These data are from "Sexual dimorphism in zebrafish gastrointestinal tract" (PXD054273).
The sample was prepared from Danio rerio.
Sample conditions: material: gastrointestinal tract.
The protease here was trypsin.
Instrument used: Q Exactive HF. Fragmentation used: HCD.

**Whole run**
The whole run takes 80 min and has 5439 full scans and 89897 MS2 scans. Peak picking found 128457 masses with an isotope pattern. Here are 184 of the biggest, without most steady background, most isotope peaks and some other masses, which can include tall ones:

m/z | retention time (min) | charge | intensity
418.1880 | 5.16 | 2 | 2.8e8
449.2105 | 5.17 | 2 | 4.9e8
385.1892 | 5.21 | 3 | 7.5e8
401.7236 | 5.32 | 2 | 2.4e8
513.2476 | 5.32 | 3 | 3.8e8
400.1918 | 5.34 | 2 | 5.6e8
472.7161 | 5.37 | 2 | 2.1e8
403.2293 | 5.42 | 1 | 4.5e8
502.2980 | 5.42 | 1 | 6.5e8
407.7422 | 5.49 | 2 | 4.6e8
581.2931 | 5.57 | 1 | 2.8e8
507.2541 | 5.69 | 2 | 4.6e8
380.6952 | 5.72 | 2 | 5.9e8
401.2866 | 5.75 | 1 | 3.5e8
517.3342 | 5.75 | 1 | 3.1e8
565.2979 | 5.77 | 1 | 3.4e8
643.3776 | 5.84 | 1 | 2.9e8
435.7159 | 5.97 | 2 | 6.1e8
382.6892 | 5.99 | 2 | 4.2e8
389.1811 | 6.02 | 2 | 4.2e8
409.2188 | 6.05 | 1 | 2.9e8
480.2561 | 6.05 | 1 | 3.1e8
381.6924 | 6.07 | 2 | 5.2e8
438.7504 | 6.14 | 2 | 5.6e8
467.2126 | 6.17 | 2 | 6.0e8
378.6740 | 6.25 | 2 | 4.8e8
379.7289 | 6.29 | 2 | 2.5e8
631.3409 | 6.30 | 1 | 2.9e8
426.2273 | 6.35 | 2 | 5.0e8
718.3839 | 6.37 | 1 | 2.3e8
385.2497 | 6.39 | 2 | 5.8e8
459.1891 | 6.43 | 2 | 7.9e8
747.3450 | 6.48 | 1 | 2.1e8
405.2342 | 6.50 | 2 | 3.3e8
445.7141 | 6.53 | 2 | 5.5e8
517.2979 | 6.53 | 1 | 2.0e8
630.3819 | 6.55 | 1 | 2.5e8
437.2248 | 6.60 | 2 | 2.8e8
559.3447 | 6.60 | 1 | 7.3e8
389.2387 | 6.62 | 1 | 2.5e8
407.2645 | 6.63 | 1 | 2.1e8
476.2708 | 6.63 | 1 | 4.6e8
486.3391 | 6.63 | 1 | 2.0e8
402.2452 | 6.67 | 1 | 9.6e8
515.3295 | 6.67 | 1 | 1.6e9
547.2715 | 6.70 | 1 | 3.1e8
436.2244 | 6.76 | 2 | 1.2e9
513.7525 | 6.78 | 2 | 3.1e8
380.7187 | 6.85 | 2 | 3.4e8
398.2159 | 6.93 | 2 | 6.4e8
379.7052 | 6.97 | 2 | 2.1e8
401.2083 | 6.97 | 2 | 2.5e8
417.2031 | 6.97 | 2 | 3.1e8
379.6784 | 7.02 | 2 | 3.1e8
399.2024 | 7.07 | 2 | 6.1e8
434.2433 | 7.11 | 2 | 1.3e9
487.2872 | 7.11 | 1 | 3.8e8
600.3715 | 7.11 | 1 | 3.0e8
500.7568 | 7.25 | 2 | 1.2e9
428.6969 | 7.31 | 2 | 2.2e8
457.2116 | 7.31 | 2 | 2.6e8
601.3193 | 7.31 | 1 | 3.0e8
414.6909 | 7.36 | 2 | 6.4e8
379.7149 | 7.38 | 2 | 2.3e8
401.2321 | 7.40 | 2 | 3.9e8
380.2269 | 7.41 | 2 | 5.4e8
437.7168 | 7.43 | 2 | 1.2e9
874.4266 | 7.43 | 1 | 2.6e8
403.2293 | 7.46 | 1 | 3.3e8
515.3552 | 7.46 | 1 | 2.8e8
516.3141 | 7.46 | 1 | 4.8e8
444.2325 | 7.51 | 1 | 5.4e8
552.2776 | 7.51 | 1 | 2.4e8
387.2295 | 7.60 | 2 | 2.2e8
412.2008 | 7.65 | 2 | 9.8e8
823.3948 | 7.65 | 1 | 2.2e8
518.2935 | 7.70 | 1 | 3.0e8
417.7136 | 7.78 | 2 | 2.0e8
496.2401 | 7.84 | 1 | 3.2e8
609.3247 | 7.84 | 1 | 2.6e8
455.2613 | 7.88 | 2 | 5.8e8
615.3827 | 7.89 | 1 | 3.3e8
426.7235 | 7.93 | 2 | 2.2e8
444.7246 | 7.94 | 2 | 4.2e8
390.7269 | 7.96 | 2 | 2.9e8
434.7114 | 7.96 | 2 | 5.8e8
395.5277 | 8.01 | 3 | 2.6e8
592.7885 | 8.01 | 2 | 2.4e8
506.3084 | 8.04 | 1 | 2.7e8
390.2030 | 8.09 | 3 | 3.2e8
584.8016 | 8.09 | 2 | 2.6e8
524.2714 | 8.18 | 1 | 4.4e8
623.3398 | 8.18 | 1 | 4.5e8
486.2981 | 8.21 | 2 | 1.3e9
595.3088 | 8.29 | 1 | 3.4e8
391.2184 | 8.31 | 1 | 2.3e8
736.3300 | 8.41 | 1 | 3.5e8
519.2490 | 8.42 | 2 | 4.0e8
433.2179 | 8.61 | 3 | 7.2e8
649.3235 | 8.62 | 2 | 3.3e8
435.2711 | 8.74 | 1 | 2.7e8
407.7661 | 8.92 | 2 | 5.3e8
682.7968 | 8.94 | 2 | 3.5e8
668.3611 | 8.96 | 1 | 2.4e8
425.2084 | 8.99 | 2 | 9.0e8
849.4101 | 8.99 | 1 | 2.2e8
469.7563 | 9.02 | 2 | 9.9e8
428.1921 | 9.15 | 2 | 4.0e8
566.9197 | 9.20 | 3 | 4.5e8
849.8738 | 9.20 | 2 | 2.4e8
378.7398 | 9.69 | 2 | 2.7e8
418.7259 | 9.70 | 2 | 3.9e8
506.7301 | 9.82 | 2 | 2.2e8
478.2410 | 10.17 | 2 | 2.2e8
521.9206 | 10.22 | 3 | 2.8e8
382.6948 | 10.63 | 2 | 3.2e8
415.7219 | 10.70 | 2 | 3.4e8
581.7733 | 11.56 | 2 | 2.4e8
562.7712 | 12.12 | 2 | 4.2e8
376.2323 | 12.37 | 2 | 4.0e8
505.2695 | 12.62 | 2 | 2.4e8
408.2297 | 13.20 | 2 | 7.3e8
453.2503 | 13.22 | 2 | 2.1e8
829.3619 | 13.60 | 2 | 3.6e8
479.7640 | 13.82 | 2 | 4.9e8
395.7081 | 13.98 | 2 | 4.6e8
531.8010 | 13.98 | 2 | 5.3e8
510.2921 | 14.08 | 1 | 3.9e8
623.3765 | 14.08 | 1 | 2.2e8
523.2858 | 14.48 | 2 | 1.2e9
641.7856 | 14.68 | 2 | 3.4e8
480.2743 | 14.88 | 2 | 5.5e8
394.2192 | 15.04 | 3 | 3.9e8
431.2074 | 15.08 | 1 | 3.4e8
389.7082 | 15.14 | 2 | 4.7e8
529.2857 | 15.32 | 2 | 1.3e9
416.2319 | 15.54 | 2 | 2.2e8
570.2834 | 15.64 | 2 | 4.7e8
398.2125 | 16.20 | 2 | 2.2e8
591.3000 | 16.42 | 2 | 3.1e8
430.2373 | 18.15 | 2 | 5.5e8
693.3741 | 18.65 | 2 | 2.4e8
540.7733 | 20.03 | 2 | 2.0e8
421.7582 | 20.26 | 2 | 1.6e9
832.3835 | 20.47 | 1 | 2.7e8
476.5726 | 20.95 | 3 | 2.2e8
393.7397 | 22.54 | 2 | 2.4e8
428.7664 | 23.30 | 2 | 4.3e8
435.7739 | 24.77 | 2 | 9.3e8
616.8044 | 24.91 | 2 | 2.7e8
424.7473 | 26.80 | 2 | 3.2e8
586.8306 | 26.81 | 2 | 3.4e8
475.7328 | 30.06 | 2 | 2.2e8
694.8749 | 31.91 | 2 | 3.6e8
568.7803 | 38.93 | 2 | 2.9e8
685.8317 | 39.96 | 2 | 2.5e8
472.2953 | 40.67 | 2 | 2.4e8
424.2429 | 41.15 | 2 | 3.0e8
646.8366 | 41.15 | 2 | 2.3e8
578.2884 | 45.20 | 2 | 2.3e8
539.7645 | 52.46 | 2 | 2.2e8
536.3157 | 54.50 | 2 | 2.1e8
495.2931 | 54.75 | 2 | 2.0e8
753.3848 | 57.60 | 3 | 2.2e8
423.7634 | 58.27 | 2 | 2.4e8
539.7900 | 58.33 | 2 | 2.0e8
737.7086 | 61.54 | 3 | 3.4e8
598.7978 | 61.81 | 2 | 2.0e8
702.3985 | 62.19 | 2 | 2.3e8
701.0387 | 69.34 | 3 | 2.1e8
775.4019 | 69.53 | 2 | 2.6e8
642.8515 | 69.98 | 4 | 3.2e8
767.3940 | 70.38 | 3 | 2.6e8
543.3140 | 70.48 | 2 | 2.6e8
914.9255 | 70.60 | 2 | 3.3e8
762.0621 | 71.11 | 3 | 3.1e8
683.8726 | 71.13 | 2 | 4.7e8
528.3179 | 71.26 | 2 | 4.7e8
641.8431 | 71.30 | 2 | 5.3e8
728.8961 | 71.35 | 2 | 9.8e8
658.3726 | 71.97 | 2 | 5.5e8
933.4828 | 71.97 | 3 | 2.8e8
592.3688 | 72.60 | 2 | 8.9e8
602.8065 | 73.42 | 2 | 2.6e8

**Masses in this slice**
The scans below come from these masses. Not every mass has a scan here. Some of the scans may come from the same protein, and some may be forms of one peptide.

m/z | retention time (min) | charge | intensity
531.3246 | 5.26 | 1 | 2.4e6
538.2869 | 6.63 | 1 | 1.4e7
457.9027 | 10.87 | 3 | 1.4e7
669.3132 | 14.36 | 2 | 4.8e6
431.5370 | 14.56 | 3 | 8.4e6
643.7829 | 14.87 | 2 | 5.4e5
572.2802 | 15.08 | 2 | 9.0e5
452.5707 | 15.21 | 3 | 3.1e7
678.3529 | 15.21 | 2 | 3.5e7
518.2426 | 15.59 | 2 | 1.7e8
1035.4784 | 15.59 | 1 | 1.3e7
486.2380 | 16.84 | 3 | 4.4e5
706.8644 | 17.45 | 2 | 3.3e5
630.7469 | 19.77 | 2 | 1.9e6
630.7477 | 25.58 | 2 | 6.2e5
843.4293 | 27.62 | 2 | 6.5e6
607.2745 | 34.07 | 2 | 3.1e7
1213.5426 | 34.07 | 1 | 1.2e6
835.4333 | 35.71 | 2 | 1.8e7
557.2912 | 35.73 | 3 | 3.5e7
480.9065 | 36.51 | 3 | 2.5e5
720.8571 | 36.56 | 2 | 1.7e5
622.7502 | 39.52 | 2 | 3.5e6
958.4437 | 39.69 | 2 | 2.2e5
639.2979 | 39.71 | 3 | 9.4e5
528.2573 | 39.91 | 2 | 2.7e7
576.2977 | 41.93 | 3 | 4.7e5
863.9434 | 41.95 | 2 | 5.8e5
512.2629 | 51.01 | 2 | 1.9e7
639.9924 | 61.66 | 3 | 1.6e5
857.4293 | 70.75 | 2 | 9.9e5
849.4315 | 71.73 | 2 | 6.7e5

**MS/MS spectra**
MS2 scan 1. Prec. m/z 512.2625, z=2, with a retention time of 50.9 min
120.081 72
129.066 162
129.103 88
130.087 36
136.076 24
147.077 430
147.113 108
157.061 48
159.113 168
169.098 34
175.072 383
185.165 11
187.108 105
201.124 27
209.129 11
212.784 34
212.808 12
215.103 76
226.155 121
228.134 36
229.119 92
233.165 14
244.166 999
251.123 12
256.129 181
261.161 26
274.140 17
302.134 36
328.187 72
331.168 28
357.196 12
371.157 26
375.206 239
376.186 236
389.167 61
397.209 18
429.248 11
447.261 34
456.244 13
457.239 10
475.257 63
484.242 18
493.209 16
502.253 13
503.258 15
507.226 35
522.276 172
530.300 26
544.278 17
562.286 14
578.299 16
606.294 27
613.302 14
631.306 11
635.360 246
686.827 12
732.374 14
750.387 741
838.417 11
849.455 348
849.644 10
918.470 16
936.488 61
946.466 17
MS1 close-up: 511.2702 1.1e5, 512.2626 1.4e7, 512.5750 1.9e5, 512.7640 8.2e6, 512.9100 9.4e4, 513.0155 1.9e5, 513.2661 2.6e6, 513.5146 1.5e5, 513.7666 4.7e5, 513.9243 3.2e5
Matches:
- SSVDLFMPK 99%
From: Alpha-1-antitrypsin precursor (serpina1, Q5SPJ4)
Peak identities: 147.113 y1 | 244.166 y2 | 375.206 y3 | 522.276 y4 | 635.360 y5 | 750.387 y6 | 849.455 y7 | 936.488 y8 | 175.072 b2 | 274.140 b3 | 389.167 b4 | 502.253 b5 | 129.103 y1-H2O | 130.087 y1-NH3 | 226.155 y2-H2O | 357.196 y3-H2O | 732.374 y6-H2O | 918.470 y8-H2O | 157.061 b2-H2O | 256.129 b3-H2O | 371.157 b4-H2O | 484.242 b5-H2O | 631.306 b6-H2O | 147.077 a2 | 503.258 prec-H2O²⁺ | 159.113 internal-SV-CO | 169.098 internal-SV-H2O | 187.108 internal-SV | 201.124 internal-DL-CO | 215.103 internal-VD | 229.119 internal-DL | 233.165 internal-LF-CO | 261.161 internal-LF | 302.134 internal-SVD | 328.187 internal-VDL | 376.186 internal-DLF | 475.257 internal-VDLF | 507.226 internal-DLFM | 120.081 Imm-F

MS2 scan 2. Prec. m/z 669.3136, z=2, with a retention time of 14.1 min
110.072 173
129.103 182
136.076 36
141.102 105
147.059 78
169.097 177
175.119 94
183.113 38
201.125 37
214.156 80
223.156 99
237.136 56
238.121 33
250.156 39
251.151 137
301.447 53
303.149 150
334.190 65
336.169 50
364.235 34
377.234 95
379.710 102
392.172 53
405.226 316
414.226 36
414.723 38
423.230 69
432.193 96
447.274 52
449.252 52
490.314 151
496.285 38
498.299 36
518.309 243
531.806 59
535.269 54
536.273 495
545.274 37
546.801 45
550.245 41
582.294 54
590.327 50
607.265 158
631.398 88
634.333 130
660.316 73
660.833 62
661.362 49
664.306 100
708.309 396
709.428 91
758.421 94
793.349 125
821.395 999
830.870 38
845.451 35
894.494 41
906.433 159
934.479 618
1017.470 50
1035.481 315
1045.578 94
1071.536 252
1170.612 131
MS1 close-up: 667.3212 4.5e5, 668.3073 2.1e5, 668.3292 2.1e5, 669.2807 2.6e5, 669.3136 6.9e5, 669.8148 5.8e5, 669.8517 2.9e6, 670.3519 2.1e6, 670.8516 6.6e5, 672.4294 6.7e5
Matches:
- (carb)-MKELEESIC(cam)R 80%
- anything else 20%
From: Alpha-1-antitrypsin precursor (serpina1, Q5SPJ4), if the peptide is right
Peak identities: 175.119 y1 | 535.269 y4 | 664.306 y5 | 793.349 y6 | 906.433 y7 | 1035.481 y8 | 582.294 y9²⁺ | 303.149 b2 | 432.193 b3 | 545.274 b4 | 1017.470 y8-H2O | 147.059 a1 | 660.316 prec-H2O²⁺

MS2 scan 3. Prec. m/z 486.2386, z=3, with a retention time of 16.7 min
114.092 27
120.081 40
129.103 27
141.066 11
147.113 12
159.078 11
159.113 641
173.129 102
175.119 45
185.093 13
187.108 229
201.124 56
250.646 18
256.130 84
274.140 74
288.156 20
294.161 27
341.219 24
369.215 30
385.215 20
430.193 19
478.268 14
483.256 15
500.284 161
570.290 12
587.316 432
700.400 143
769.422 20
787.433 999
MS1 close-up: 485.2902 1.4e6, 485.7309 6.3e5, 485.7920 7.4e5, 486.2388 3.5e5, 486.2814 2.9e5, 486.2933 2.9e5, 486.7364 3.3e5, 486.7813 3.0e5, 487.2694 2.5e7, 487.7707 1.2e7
Matches:
- ADFSGM(ox)TEEVKVK 60%
- anything else 40%
From: Alpha-1-antitrypsin precursor (serpina1, Q5SPJ4), if the peptide is right
Peak identities: 147.113 y1 | 129.103 y1-H2O | 159.078 a2 | 120.081 Imm-F

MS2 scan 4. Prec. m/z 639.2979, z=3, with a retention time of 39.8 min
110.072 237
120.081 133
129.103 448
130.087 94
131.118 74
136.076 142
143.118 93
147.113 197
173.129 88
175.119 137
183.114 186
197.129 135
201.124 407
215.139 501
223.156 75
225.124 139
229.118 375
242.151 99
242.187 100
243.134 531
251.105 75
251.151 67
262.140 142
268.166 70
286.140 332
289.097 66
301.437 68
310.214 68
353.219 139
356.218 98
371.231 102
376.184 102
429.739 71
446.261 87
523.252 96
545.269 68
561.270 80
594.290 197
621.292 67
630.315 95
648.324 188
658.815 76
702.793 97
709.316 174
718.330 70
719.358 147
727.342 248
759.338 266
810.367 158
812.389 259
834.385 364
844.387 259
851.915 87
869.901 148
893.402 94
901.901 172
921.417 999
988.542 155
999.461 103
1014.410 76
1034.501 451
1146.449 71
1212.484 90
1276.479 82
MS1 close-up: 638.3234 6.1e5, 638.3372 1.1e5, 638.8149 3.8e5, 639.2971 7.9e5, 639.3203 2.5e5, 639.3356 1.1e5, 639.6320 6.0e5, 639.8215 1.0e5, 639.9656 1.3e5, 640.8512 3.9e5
Matches:
- LDGILKDM(ox)GM(ox)TDAFNDK 99%
From: Alpha-1-antitrypsin precursor (serpina1, Q5SPJ4)
Peak identities: 147.113 y1 | 262.140 y2 | 376.184 y3 | 523.252 y4 | 594.290 y5 | 709.316 y6 | 810.367 y7 | 1276.479 y11 | 702.793 y12²⁺ | 759.338 y13²⁺ | 844.387 y15²⁺ | 901.901 y16²⁺ | 229.118 b2 | 286.140 b3 | 129.103 y1-H2O | 130.087 y1-NH3 | 893.402 y8-CH4SO | 1212.484 y11-CH4SO | 812.389 y15-CH4SO²⁺ | 869.901 y16-CH4SO²⁺ | 201.124 a2 | 120.081 Imm-F

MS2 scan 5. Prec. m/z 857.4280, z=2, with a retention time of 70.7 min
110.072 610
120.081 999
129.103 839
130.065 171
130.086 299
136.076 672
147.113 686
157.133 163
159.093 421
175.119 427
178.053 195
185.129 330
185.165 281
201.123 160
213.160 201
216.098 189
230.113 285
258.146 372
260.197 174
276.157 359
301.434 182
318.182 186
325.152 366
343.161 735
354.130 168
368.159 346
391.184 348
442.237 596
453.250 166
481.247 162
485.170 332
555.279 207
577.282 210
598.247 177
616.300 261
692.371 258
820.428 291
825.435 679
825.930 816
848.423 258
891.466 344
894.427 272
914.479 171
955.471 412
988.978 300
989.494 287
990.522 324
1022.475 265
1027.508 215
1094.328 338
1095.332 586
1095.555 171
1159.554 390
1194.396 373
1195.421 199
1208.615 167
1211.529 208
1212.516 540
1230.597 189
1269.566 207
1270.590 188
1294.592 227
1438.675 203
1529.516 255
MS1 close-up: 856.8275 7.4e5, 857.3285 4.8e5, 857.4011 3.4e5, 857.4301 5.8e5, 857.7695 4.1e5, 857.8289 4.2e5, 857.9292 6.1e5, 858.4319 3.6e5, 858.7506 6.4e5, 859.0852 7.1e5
Matches:
- (fo)-VSQVLHQAVM(ox)SVDEK 70%
- VS(fo)QVLHQAVM(ox)SVDEK 15%
- anything else 15%
These differ only in where the modification sits.
From: Alpha-1-antitrypsin precursor (serpina1, Q5SPJ4)
Peak identities (top candidate): 147.113 y1 | 276.157 y2 | 391.184 y3 | 577.282 y5 | 894.427 y8 | 1022.475 y9 | 1159.554 y10 | 343.161 b3 | 442.237 b4 | 692.371 b6 | 820.428 b7 | 891.466 b8 | 990.522 b9 | 1438.675 b13 | 129.103 y1-H2O | 130.086 y1-NH3 | 258.146 y2-H2O | 325.152 b3-H2O | 848.423 prec-H2O²⁺ | 110.072 Imm-H

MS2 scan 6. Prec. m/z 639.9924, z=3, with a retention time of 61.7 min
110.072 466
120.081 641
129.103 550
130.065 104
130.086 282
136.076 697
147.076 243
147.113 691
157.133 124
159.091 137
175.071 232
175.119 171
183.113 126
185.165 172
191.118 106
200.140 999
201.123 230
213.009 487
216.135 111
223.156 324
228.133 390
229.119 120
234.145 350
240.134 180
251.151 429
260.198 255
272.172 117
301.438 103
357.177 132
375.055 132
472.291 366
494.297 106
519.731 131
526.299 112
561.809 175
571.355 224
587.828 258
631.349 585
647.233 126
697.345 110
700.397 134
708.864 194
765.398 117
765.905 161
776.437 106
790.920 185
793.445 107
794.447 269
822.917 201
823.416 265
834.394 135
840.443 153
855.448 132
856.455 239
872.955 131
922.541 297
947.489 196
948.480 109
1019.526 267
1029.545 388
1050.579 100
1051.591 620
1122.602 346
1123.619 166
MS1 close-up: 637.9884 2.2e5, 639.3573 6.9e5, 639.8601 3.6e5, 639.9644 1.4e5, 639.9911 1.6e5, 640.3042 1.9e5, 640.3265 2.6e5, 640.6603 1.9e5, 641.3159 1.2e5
Matches:
- SSVDLFM(ox)PK(cam)FSISATSK 75%
- anything else 25%
From: Alpha-1-antitrypsin precursor (serpina1, Q5SPJ4), if the peptide is right
Peak identities: 147.113 y1 | 234.145 y2 | 840.443 y8 | 1122.602 y10 | 561.809 y10²⁺ | 708.864 y12²⁺ | 765.398 y13²⁺ | 822.917 y14²⁺ | 175.071 b2 | 129.103 y1-H2O | 130.086 y1-NH3 | 216.135 y2-H2O | 823.416 y8-NH3 | 790.920 y14-CH4SO²⁺ | 834.394 b15-NH3²⁺ | 147.076 a2 | 120.081 Imm-F | 765.905 y13²⁺ isotope

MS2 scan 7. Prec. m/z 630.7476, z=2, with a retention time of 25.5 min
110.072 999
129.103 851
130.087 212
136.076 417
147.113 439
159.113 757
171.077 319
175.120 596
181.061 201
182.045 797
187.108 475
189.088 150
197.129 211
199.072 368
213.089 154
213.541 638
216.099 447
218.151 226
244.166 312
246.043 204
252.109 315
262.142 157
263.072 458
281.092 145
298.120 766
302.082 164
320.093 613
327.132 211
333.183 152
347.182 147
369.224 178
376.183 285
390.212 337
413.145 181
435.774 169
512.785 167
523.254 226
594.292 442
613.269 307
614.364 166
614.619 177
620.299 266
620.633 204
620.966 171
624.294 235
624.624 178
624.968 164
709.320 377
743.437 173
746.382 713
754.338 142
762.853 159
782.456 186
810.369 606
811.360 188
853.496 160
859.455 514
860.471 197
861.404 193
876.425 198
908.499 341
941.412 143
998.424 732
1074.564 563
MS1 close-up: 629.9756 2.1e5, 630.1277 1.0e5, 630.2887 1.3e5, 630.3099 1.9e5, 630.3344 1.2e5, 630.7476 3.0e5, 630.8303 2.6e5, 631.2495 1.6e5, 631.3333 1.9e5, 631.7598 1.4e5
Against scan 4, the neutral mass is about 655.39 Da lighter. Shared peaks include that scan's y1, y2, y3, y4, y5, y6 and y7.
Matches:
- DM(ox)GMTDAFNDK 99%
From: Alpha-1-antitrypsin precursor (serpina1, Q5SPJ4)
Peak identities: 147.113 y1 | 262.142 y2 | 376.183 y3 | 523.254 y4 | 594.292 y5 | 709.320 y6 | 810.369 y7 | 941.412 y8 | 998.424 y9 | 263.072 b2 | 320.093 b3 | 129.103 y1-H2O | 130.087 y1-NH3 | 199.072 b2-CH4SO | 302.082 b3-H2O

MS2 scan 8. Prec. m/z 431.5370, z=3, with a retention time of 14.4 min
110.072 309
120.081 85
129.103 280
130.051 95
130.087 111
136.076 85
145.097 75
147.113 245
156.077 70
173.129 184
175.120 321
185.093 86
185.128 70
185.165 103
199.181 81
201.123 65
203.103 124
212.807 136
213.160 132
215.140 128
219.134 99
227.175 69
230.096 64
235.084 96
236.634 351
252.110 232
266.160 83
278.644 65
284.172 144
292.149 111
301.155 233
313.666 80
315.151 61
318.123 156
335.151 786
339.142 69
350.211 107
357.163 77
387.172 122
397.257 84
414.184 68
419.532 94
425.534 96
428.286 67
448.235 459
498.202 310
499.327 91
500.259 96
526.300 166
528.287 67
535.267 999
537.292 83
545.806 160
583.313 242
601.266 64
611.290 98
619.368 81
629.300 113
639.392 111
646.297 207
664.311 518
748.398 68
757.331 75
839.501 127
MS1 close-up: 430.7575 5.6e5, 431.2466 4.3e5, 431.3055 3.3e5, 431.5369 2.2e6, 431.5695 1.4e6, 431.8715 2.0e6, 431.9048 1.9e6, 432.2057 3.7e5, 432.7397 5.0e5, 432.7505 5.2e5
Matches:
- M(ox)KELE(-h2o)ESIC(cam)R 50%
- M(ox)KE(-h2o)LEESIC(cam)R 35%
- anything else 15%
These differ only in where the modification sits.
From: Alpha-1-antitrypsin precursor (serpina1, Q5SPJ4)
Peak identities (top candidate): 175.120 y1 | 335.151 y2 | 448.235 y3 | 535.267 y4 | 664.311 y5 | 629.300 b5 | 315.151 b5²⁺ | 318.123 y2-NH3 | 646.297 y5-H2O | 757.331 y6-H2O | 387.172 b3-H2O | 500.259 b4-H2O | 611.290 b5-H2O | 414.184 b7-H2O²⁺ | 425.534 prec-H2O³⁺ | 173.129 internal-SI-CO | 201.123 internal-SI

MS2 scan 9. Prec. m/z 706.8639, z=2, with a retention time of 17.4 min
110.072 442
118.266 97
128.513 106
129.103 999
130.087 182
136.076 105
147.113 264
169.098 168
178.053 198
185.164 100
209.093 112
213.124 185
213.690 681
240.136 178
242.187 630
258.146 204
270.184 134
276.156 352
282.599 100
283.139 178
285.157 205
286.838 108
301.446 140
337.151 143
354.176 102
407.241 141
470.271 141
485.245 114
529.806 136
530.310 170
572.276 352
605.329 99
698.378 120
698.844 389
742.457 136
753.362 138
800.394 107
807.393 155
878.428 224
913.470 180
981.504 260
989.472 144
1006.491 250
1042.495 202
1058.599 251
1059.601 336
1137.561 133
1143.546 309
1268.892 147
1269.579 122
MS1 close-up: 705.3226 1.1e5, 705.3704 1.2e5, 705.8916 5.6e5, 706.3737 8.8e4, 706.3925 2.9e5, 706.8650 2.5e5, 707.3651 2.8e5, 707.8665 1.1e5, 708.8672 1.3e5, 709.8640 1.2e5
Matches:
- (cam)-VLHQAVMSVDEK 60%
- anything else 40%
From: Alpha-1-antitrypsin precursor (serpina1, Q5SPJ4), if the peptide is right
Peak identities: 147.113 y1 | 276.156 y2 | 807.393 y7 | 878.428 y8 | 1006.491 y9 | 1143.546 y10 | 572.276 y10²⁺ | 270.184 b2 | 407.241 b3 | 1137.561 b10 | 130.087 y1-NH3 | 258.146 y2-H2O | 989.472 y9-NH3 | 129.103 a1 | 242.187 a2 | 110.072 Imm-H

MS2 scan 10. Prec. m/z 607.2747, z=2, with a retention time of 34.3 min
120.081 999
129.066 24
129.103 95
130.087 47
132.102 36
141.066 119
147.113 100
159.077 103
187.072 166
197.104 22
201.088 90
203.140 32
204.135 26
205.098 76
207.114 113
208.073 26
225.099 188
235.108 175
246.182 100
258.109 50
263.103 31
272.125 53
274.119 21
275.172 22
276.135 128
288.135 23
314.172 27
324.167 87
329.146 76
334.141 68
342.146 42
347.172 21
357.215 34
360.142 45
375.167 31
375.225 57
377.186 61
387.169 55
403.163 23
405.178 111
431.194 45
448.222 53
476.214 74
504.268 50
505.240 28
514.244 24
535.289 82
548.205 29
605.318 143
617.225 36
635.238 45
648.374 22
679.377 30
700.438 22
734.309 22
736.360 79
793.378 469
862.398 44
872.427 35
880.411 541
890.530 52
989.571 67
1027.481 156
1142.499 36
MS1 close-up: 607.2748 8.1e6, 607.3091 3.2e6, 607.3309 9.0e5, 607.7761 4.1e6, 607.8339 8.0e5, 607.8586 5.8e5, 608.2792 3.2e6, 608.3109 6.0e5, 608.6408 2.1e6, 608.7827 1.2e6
Matches:
- ADFSGMTEEVK 99%
From: Alpha-1-antitrypsin precursor (serpina1, Q5SPJ4)
Peak identities: 147.113 y1 | 246.182 y2 | 375.225 y3 | 504.268 y4 | 605.318 y5 | 736.360 y6 | 793.378 y7 | 880.411 y8 | 1027.481 y9 | 514.244 y9²⁺ | 1142.499 y10 | 187.072 b2 | 334.141 b3 | 129.103 y1-H2O | 130.087 y1-NH3 | 357.215 y3-H2O | 862.398 y8-H2O | 505.240 y9-H2O²⁺ | 403.163 b4-H2O | 159.077 a2 | 207.114 internal-FS-CO | 235.108 internal-FS | 263.103 internal-DF | 360.142 internal-TEE | 120.081 Imm-F
Further peaks fit a co-eluting peptide: SHVLELPYAGK/2 at m/z 607.33, with 204.135 y2 | 225.099 b2 | 275.172 y3 | 324.167 b3 | 535.289 y5 | 648.374 y6 | 679.377 b6 | 989.571 y9

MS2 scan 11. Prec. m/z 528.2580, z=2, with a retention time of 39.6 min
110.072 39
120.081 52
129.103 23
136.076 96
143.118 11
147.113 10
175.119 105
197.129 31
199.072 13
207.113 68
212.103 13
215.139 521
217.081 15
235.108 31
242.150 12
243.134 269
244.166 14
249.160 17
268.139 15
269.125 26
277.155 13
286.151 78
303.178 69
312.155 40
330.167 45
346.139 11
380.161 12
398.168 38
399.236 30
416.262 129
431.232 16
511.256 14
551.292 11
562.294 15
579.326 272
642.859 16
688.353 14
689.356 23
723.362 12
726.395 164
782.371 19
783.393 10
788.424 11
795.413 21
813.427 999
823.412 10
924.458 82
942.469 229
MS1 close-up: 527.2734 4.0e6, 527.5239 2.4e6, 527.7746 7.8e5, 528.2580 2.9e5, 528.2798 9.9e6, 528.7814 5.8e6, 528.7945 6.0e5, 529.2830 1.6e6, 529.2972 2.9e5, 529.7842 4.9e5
Matches:
- SSVDLFM(diox)PK 35%
- anything else 65%
From: Alpha-1-antitrypsin precursor (serpina1, Q5SPJ4), if the peptide is right
Peak identities: 147.113 y1 | 244.166 y2 | 782.371 y6 | 129.103 y1-H2O | 269.125 y4-NH3²⁺ | 120.081 Imm-F

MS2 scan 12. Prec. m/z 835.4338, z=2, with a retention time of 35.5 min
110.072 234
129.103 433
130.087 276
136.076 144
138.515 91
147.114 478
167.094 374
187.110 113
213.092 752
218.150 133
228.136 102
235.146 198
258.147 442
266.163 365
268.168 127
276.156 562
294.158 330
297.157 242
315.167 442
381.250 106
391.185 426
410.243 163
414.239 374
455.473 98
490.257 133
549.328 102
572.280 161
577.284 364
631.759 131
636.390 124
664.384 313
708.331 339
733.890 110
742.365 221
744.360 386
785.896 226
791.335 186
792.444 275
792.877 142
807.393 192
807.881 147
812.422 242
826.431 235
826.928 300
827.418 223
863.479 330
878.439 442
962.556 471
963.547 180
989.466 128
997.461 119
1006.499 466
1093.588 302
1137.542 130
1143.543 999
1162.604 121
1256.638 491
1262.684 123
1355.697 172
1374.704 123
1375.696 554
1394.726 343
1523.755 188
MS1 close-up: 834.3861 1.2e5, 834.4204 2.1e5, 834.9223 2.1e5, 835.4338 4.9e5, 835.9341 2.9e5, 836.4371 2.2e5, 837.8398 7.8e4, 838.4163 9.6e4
Matches:
- VSQVLHQAVMSVDEK 99%
From: Alpha-1-antitrypsin precursor (serpina1, Q5SPJ4)
Peak identities: 147.114 y1 | 276.156 y2 | 391.185 y3 | 490.257 y4 | 577.284 y5 | 708.331 y6 | 807.393 y7 | 878.439 y8 | 1006.499 y9 | 1143.543 y10 | 572.280 y10²⁺ | 1256.638 y11 | 1355.697 y12 | 785.896 y14²⁺ | 187.110 b2 | 315.167 b3 | 414.239 b4 | 664.384 b6 | 792.444 b7 | 863.479 b8 | 962.556 b9 | 1093.588 b10 | 1394.726 b13 | 1523.755 b14 | 129.103 y1-H2O | 130.087 y1-NH3 | 258.147 y2-H2O | 989.466 y9-NH3 | 297.157 b3-H2O | 1162.604 b11-H2O | 1262.684 b12-NH3 | 636.390 a6 | 826.431 prec-H2O²⁺ | 826.928 prec-NH3²⁺ | 228.136 internal-QV | 110.072 Imm-H

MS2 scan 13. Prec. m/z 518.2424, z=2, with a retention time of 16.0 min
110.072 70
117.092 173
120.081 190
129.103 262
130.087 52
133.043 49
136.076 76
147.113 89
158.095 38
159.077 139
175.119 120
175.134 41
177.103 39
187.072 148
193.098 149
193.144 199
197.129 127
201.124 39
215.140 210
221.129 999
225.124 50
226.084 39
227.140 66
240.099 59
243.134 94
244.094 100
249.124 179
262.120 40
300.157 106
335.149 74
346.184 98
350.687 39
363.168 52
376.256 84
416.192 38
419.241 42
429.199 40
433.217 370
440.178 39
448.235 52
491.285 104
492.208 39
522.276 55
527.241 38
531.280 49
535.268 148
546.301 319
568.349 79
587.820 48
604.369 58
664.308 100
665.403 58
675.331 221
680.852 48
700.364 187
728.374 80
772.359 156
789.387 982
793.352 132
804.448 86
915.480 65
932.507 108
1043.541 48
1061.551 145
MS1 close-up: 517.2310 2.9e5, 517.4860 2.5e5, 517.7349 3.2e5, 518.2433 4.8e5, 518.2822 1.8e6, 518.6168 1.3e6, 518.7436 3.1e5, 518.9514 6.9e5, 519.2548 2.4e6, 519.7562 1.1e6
Matches:
- ELEESIC(cam)R 90%
From: Alpha-1-antitrypsin precursor (serpina1, Q5SPJ4)
Peak identities: 175.119 y1 | 335.149 y2 | 448.235 y3 | 535.268 y4 | 664.308 y5 | 793.352 y6 | 243.134 b2 | 158.095 y1-NH3 | 225.124 b2-H2O | 215.140 a2 | 133.043 Imm-C(cam)

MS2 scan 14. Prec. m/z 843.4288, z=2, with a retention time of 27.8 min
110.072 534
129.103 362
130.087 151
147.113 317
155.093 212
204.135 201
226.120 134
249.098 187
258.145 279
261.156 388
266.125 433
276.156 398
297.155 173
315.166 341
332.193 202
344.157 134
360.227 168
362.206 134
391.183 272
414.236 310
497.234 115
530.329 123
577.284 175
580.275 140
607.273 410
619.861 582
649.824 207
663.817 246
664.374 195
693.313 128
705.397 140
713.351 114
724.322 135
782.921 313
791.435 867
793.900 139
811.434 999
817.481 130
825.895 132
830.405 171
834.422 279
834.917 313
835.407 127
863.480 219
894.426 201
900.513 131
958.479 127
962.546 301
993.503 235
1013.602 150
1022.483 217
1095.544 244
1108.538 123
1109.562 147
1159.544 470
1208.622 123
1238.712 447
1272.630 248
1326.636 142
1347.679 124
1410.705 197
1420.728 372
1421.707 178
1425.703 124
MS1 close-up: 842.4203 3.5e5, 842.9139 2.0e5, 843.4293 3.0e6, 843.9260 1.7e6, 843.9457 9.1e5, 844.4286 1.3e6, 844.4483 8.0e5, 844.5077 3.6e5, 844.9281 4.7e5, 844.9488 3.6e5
Matches: not identified

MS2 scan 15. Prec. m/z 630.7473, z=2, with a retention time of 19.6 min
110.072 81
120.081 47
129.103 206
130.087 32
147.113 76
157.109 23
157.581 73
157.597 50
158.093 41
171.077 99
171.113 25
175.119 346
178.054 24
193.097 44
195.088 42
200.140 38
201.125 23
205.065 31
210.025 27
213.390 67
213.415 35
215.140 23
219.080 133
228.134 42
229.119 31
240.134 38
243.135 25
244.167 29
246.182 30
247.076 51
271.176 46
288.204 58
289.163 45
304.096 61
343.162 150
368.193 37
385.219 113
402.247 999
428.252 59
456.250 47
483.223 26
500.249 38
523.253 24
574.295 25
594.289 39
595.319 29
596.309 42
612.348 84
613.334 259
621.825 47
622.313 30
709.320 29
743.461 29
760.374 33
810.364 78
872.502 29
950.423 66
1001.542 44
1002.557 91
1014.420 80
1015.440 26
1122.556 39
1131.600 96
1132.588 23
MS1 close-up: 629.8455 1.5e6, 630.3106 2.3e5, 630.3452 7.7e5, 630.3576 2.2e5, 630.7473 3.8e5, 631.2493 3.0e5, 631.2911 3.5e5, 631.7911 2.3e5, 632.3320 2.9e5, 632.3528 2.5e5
The same precursor as scan 7, but 6 min earlier. A modification may sit on another residue here, which would move the fragments between the two sites. Recurring here: that scan's y1, y4, y5, y6 and y7.
Matches:
- DMGM(ox)TDAFNDK 90%
From: Alpha-1-antitrypsin precursor (serpina1, Q5SPJ4)
Peak identities: 147.113 y1 | 523.253 y4 | 594.289 y5 | 709.320 y6 | 810.364 y7 | 1014.420 y9 | 247.076 b2 | 304.096 b3 | 129.103 y1-H2O | 130.087 y1-NH3 | 950.423 y9-CH4SO | 219.080 a2 | 120.081 Imm-F

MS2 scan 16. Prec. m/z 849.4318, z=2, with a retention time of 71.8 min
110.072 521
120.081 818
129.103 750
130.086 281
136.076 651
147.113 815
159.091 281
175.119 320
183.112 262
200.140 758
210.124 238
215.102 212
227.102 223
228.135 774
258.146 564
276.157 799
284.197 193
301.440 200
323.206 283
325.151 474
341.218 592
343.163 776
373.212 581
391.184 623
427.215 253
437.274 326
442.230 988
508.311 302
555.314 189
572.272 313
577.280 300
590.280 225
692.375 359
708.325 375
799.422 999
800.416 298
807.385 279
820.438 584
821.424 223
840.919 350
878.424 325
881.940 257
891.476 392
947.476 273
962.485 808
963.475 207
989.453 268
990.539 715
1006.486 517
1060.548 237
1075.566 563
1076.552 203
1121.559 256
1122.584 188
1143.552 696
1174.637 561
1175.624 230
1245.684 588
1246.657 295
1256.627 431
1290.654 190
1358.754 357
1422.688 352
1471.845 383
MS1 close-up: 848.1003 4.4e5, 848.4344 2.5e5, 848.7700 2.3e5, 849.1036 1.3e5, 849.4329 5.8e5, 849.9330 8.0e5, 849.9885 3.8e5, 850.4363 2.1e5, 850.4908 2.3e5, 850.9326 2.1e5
Relative to scan 12, the neutral mass is about 28.00 Da heavier. Shared peaks include that scan's y5, y6, y7, y8, y9, y10, y10²⁺ and y11. Moved by the same mass: scan 12's b2 to 215.102, b3 to 343.163, b4 to 442.230, b6 to 692.375, b7 to 820.438.
Matches:
- (fo)-VSQVLHQAVMSVDEK 75%
- VS(fo)QVLHQAVMSVDEK 15%
These differ only in where the modification sits.
From: Alpha-1-antitrypsin precursor (serpina1, Q5SPJ4)
Peak identities (top candidate): 147.113 y1 | 276.157 y2 | 391.184 y3 | 577.280 y5 | 708.325 y6 | 807.385 y7 | 878.424 y8 | 1006.486 y9 | 1143.552 y10 | 572.272 y10²⁺ | 1256.627 y11 | 215.102 b2 | 343.163 b3 | 442.230 b4 | 555.314 b5 | 692.375 b6 | 820.438 b7 | 891.476 b8 | 990.539 b9 | 1121.559 b10 | 1422.688 b13 | 129.103 y1-H2O | 130.086 y1-NH3 | 258.146 y2-H2O | 989.453 y9-NH3 | 325.151 b3-H2O | 1290.654 b12-NH3 | 840.919 prec-NH3²⁺ | 200.140 internal-QV-CO | 228.135 internal-QV | 341.218 internal-QVL | 110.072 Imm-H

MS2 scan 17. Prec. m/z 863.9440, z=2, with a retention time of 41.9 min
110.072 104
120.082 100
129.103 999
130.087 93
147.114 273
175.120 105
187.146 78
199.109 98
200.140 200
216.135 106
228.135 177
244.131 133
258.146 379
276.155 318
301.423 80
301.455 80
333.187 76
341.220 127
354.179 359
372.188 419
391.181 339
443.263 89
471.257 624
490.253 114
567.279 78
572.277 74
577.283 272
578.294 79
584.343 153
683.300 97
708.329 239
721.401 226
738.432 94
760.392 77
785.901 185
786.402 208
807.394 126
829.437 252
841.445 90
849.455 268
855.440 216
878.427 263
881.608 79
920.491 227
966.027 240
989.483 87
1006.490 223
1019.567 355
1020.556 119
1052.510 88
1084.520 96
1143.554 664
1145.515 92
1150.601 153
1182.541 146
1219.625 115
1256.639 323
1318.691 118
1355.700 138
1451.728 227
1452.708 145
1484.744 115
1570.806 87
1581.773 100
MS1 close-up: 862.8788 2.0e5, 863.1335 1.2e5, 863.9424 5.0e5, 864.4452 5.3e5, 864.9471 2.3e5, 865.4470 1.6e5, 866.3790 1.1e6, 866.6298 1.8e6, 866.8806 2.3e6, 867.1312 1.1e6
Relative to scan 12, the neutral mass is about 57.02 Da heavier. Shared peaks include scan 12's y7, y8, y9, y10, y10²⁺, y11, y12 and y14²⁺. Shifted by that mass: that scan's b2 to 244.131, b3 to 372.188, b4 to 471.257, b6 to 721.401, b7 to 849.455.
Matches:
- (cam)-VSQVLHQAVMSVDEK 90%
From: Alpha-1-antitrypsin precursor (serpina1, Q5SPJ4)
Peak identities: 147.114 y1 | 276.155 y2 | 391.181 y3 | 490.253 y4 | 577.283 y5 | 708.329 y6 | 807.394 y7 | 878.427 y8 | 1006.490 y9 | 1143.554 y10 | 572.277 y10²⁺ | 1256.639 y11 | 1355.700 y12 | 1570.806 y14 | 785.901 y14²⁺ | 244.131 b2 | 372.188 b3 | 471.257 b4 | 584.343 b5 | 721.401 b6 | 849.455 b7 | 920.491 b8 | 1019.567 b9 | 1150.601 b10 | 1451.728 b13 | 130.087 y1-NH3 | 258.146 y2-H2O | 354.179 b3-H2O | 1219.625 b11-H2O | 1318.691 b12-H2O | 129.103 a1 | 216.135 a2 | 443.263 a4 | 855.440 prec-NH3²⁺ | 200.140 internal-QV-CO | 228.135 internal-QV | 341.220 internal-QVL | 110.072 Imm-H | 786.402 y14²⁺ isotope

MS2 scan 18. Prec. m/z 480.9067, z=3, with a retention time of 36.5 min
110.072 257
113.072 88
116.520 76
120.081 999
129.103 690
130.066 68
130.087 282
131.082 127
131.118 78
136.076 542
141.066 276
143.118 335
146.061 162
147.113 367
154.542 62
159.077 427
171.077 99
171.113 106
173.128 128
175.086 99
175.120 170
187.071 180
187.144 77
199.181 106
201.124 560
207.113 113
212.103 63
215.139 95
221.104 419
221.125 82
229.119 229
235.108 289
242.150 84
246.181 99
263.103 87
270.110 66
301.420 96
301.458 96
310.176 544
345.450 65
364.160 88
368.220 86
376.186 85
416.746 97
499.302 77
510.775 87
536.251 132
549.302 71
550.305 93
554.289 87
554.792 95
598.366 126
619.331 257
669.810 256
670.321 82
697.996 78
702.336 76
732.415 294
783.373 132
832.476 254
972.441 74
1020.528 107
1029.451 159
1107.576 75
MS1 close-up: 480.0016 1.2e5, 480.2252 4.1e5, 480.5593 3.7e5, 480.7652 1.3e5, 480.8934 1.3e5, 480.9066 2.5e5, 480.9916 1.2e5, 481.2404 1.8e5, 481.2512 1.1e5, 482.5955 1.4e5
Relative to scan 10, the neutral mass is about 227.16 Da heavier. Recurring here: that scan's b2, y1 and y2. Moved by the same mass: scan 10's y5 to 832.476 (y7 here), y7 to 1020.528 (y9 here), y8 to 1107.576 (y10 here).
Matches:
- ADFSGMTEEVKVK 99%
From: Alpha-1-antitrypsin precursor (serpina1, Q5SPJ4)
Peak identities: 147.113 y1 | 246.181 y2 | 832.476 y7 | 416.746 y7²⁺ | 1020.528 y9 | 510.775 y9²⁺ | 1107.576 y10 | 554.289 y10²⁺ | 187.071 b2 | 129.103 y1-H2O | 130.087 y1-NH3 | 159.077 a2 | 120.081 Imm-F | 554.792 y10²⁺ isotope

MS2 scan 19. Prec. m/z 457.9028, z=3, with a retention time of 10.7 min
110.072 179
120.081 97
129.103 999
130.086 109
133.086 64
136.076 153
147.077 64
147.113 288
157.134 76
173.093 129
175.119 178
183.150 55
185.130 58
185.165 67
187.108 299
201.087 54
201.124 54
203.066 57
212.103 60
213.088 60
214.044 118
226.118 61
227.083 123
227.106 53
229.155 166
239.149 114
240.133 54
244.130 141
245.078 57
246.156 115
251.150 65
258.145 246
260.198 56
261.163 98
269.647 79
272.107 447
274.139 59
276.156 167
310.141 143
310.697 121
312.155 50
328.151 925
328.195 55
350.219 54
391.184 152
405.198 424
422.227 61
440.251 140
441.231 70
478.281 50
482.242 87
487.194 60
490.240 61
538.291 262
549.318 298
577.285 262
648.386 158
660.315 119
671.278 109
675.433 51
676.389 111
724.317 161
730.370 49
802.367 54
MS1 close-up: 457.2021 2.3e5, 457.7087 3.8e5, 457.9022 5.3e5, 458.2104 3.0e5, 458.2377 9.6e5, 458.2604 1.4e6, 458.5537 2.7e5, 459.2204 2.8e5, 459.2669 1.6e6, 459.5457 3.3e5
Against scan 12, the neutral mass is about 298.17 Da lighter. Recurring here: that scan's y1, y2, y3 and y5.
Matches:
- VLHQAVM(ox)SVDEK 99%
From: Alpha-1-antitrypsin precursor (serpina1, Q5SPJ4)
Peak identities: 147.113 y1 | 276.156 y2 | 391.184 y3 | 577.285 y5 | 724.317 y6 | 350.219 b3 | 478.281 b4 | 549.318 b5 | 648.386 b6 | 129.103 y1-H2O | 130.086 y1-NH3 | 258.145 y2-H2O | 185.165 a2 | 110.072 Imm-H

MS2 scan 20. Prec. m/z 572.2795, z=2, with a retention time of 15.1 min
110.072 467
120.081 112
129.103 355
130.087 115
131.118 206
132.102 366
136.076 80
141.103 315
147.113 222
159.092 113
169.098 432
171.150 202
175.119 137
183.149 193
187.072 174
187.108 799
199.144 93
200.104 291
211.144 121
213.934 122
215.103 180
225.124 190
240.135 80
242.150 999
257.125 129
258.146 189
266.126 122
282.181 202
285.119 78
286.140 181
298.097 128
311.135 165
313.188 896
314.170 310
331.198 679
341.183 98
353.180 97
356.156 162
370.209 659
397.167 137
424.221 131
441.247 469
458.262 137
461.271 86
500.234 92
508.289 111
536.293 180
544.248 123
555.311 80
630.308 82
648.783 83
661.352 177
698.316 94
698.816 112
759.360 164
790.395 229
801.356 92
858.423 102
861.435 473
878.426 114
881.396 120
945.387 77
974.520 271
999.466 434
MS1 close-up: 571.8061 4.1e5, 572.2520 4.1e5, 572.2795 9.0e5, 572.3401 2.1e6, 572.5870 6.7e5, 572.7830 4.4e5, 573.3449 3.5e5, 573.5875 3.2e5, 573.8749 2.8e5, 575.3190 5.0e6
Matches: no peptide assigned

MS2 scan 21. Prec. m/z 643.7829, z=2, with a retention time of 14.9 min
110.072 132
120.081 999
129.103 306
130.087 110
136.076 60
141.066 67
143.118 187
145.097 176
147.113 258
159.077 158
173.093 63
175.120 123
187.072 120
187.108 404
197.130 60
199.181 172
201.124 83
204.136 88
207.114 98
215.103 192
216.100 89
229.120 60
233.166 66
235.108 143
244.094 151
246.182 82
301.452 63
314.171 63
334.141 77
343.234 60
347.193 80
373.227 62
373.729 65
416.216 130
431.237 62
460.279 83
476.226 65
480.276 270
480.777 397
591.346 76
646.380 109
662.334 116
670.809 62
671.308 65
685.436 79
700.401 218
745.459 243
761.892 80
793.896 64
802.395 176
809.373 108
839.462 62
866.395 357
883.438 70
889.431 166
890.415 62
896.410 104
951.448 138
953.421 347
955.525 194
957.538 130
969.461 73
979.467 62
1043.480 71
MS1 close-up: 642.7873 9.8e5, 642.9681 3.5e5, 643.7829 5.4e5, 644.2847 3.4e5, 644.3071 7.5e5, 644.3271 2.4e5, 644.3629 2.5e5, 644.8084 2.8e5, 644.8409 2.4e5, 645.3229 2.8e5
Matches:
- ADFSGM(ox)TEE(cam)VK 40%
- ADFSGM(ox)TE(cam)EVK 35%
- anything else 25%
These differ only in where the modification sits.
From: Alpha-1-antitrypsin precursor (serpina1, Q5SPJ4), if the peptide is right
Peak identities (top candidate): 147.113 y1 | 246.182 y2 | 662.334 y5 | 809.373 y6 | 866.395 y7 | 953.421 y8 | 187.072 b2 | 334.141 b3 | 129.103 y1-H2O | 130.087 y1-NH3 | 802.395 y7-CH4SO | 889.431 y8-CH4SO | 159.077 a2 | 120.081 Imm-F

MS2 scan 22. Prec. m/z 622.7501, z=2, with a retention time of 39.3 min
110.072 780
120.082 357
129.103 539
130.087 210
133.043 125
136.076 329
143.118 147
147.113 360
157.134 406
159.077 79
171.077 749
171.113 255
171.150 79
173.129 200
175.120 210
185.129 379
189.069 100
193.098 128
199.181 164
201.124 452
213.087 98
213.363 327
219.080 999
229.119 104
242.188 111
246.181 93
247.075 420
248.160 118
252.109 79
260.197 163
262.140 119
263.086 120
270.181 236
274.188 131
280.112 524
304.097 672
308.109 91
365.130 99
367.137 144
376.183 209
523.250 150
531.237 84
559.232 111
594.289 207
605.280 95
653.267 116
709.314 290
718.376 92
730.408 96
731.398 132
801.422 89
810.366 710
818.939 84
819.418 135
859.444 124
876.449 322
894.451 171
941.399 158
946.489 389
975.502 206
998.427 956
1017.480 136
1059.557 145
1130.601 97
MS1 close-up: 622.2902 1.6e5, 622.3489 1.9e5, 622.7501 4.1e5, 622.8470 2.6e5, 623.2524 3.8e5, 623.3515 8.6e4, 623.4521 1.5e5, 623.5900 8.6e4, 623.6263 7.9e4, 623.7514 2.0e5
Compared with scan 15, this peptide measures about 15.99 Da lighter. The peaks in common include scan 15's b2, b3, y1, y4, y5, y6 and y7. Moved by the same mass: scan 15's y9 to 998.427.
Matches:
- DMGMTDAFNDK 99%
From: Alpha-1-antitrypsin precursor (serpina1, Q5SPJ4)
Peak identities: 147.113 y1 | 262.140 y2 | 376.183 y3 | 523.250 y4 | 594.289 y5 | 709.314 y6 | 810.366 y7 | 941.399 y8 | 998.427 y9 | 247.075 b2 | 304.097 b3 | 129.103 y1-H2O | 130.087 y1-NH3 | 219.080 a2 | 120.082 Imm-F

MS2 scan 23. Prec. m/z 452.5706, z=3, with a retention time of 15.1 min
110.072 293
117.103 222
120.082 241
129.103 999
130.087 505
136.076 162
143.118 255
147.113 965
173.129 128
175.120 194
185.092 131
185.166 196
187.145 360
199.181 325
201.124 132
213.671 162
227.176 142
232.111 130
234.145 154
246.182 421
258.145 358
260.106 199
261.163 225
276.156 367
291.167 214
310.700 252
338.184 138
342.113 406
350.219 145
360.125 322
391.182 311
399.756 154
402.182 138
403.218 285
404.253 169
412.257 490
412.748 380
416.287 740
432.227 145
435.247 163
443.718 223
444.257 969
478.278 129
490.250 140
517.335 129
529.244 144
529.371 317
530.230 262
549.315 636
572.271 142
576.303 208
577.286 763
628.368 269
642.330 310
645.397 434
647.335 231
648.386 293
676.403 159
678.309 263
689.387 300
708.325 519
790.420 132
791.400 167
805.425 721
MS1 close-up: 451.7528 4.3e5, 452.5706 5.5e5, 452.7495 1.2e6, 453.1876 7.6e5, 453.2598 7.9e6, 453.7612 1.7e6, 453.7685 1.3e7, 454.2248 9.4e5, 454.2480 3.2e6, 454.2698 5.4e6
Relative to scan 19, this peptide measures about 16.00 Da lighter. Shared peaks include scan 19's b3, b4, b5, b6, y1, y2, y3 and y5. Shifted by that mass: scan 19's y6 to 708.325.
Matches:
- VLHQAVMSVDEK 99%
From: Alpha-1-antitrypsin precursor (serpina1, Q5SPJ4)
Peak identities: 147.113 y1 | 276.156 y2 | 391.182 y3 | 490.250 y4 | 577.286 y5 | 708.325 y6 | 350.219 b3 | 478.278 b4 | 549.315 b5 | 648.386 b6 | 129.103 y1-H2O | 130.087 y1-NH3 | 258.145 y2-H2O | 185.166 a2 | 110.072 Imm-H

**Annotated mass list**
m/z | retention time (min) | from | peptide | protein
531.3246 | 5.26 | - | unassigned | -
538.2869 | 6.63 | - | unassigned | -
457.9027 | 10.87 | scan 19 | VLHQAVM(ox)SVDEK | serpina1
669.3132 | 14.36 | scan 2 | (carb)-MKELEESIC(cam)R (uncertain) | serpina1, if the peptide is right
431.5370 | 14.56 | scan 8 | M(ox)KELE(-h2o)ESIC(cam)R (site uncertain) | serpina1
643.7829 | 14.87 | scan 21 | ADFSGM(ox)TEE(cam)VK (only a guess) | serpina1, if the peptide is right
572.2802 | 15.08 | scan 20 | unassigned | -
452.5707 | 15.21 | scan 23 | VLHQAVMSVDEK | serpina1
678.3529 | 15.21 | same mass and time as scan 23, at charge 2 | VLHQAVMSVDEK | serpina1
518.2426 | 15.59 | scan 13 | ELEESIC(cam)R | serpina1
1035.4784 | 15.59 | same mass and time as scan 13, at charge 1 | ELEESIC(cam)R | serpina1
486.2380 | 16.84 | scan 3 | ADFSGM(ox)TEEVKVK (uncertain) | serpina1, if the peptide is right
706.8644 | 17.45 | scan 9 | (cam)-VLHQAVMSVDEK (uncertain) | serpina1, if the peptide is right
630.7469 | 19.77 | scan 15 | DMGM(ox)TDAFNDK | serpina1
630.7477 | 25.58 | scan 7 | DM(ox)GMTDAFNDK | serpina1
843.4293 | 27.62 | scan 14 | unassigned | -
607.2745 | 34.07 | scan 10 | ADFSGMTEEVK | serpina1
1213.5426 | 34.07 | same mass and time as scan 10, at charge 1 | ADFSGMTEEVK | serpina1
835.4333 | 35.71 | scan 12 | VSQVLHQAVMSVDEK | serpina1
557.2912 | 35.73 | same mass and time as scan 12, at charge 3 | VSQVLHQAVMSVDEK | serpina1
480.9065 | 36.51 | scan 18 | ADFSGMTEEVKVK | serpina1
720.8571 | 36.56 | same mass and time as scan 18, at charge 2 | ADFSGMTEEVKVK | serpina1
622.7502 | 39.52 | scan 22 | DMGMTDAFNDK | serpina1
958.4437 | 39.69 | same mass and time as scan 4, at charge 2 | LDGILKDM(ox)GM(ox)TDAFNDK | serpina1
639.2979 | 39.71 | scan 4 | LDGILKDM(ox)GM(ox)TDAFNDK | serpina1
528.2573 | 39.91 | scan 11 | SSVDLFM(diox)PK (only a guess) | serpina1, if the peptide is right
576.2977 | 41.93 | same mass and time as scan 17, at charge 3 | (cam)-VSQVLHQAVMSVDEK | serpina1
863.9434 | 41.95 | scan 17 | (cam)-VSQVLHQAVMSVDEK | serpina1
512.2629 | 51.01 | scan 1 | SSVDLFMPK | serpina1
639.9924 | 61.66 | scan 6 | SSVDLFM(ox)PK(cam)FSISATSK (uncertain) | serpina1, if the peptide is right
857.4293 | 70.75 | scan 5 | (fo)-VSQVLHQAVM(ox)SVDEK (site uncertain) | serpina1
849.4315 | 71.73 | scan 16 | (fo)-VSQVLHQAVMSVDEK (site uncertain) | serpina1

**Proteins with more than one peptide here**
- Scans 1, 4, 5, 7, 8, 10, 12, 13, 15, 16, 17, 18, 19, 22 and 23: 9 peptides of Alpha-1-antitrypsin precursor (serpina1, Q5SPJ4). These scans cover residues 296-305, 318-326 and 335-379 of its 429 residues. Scans 2, 3, 6, 9, 11 and 21 may belong here too.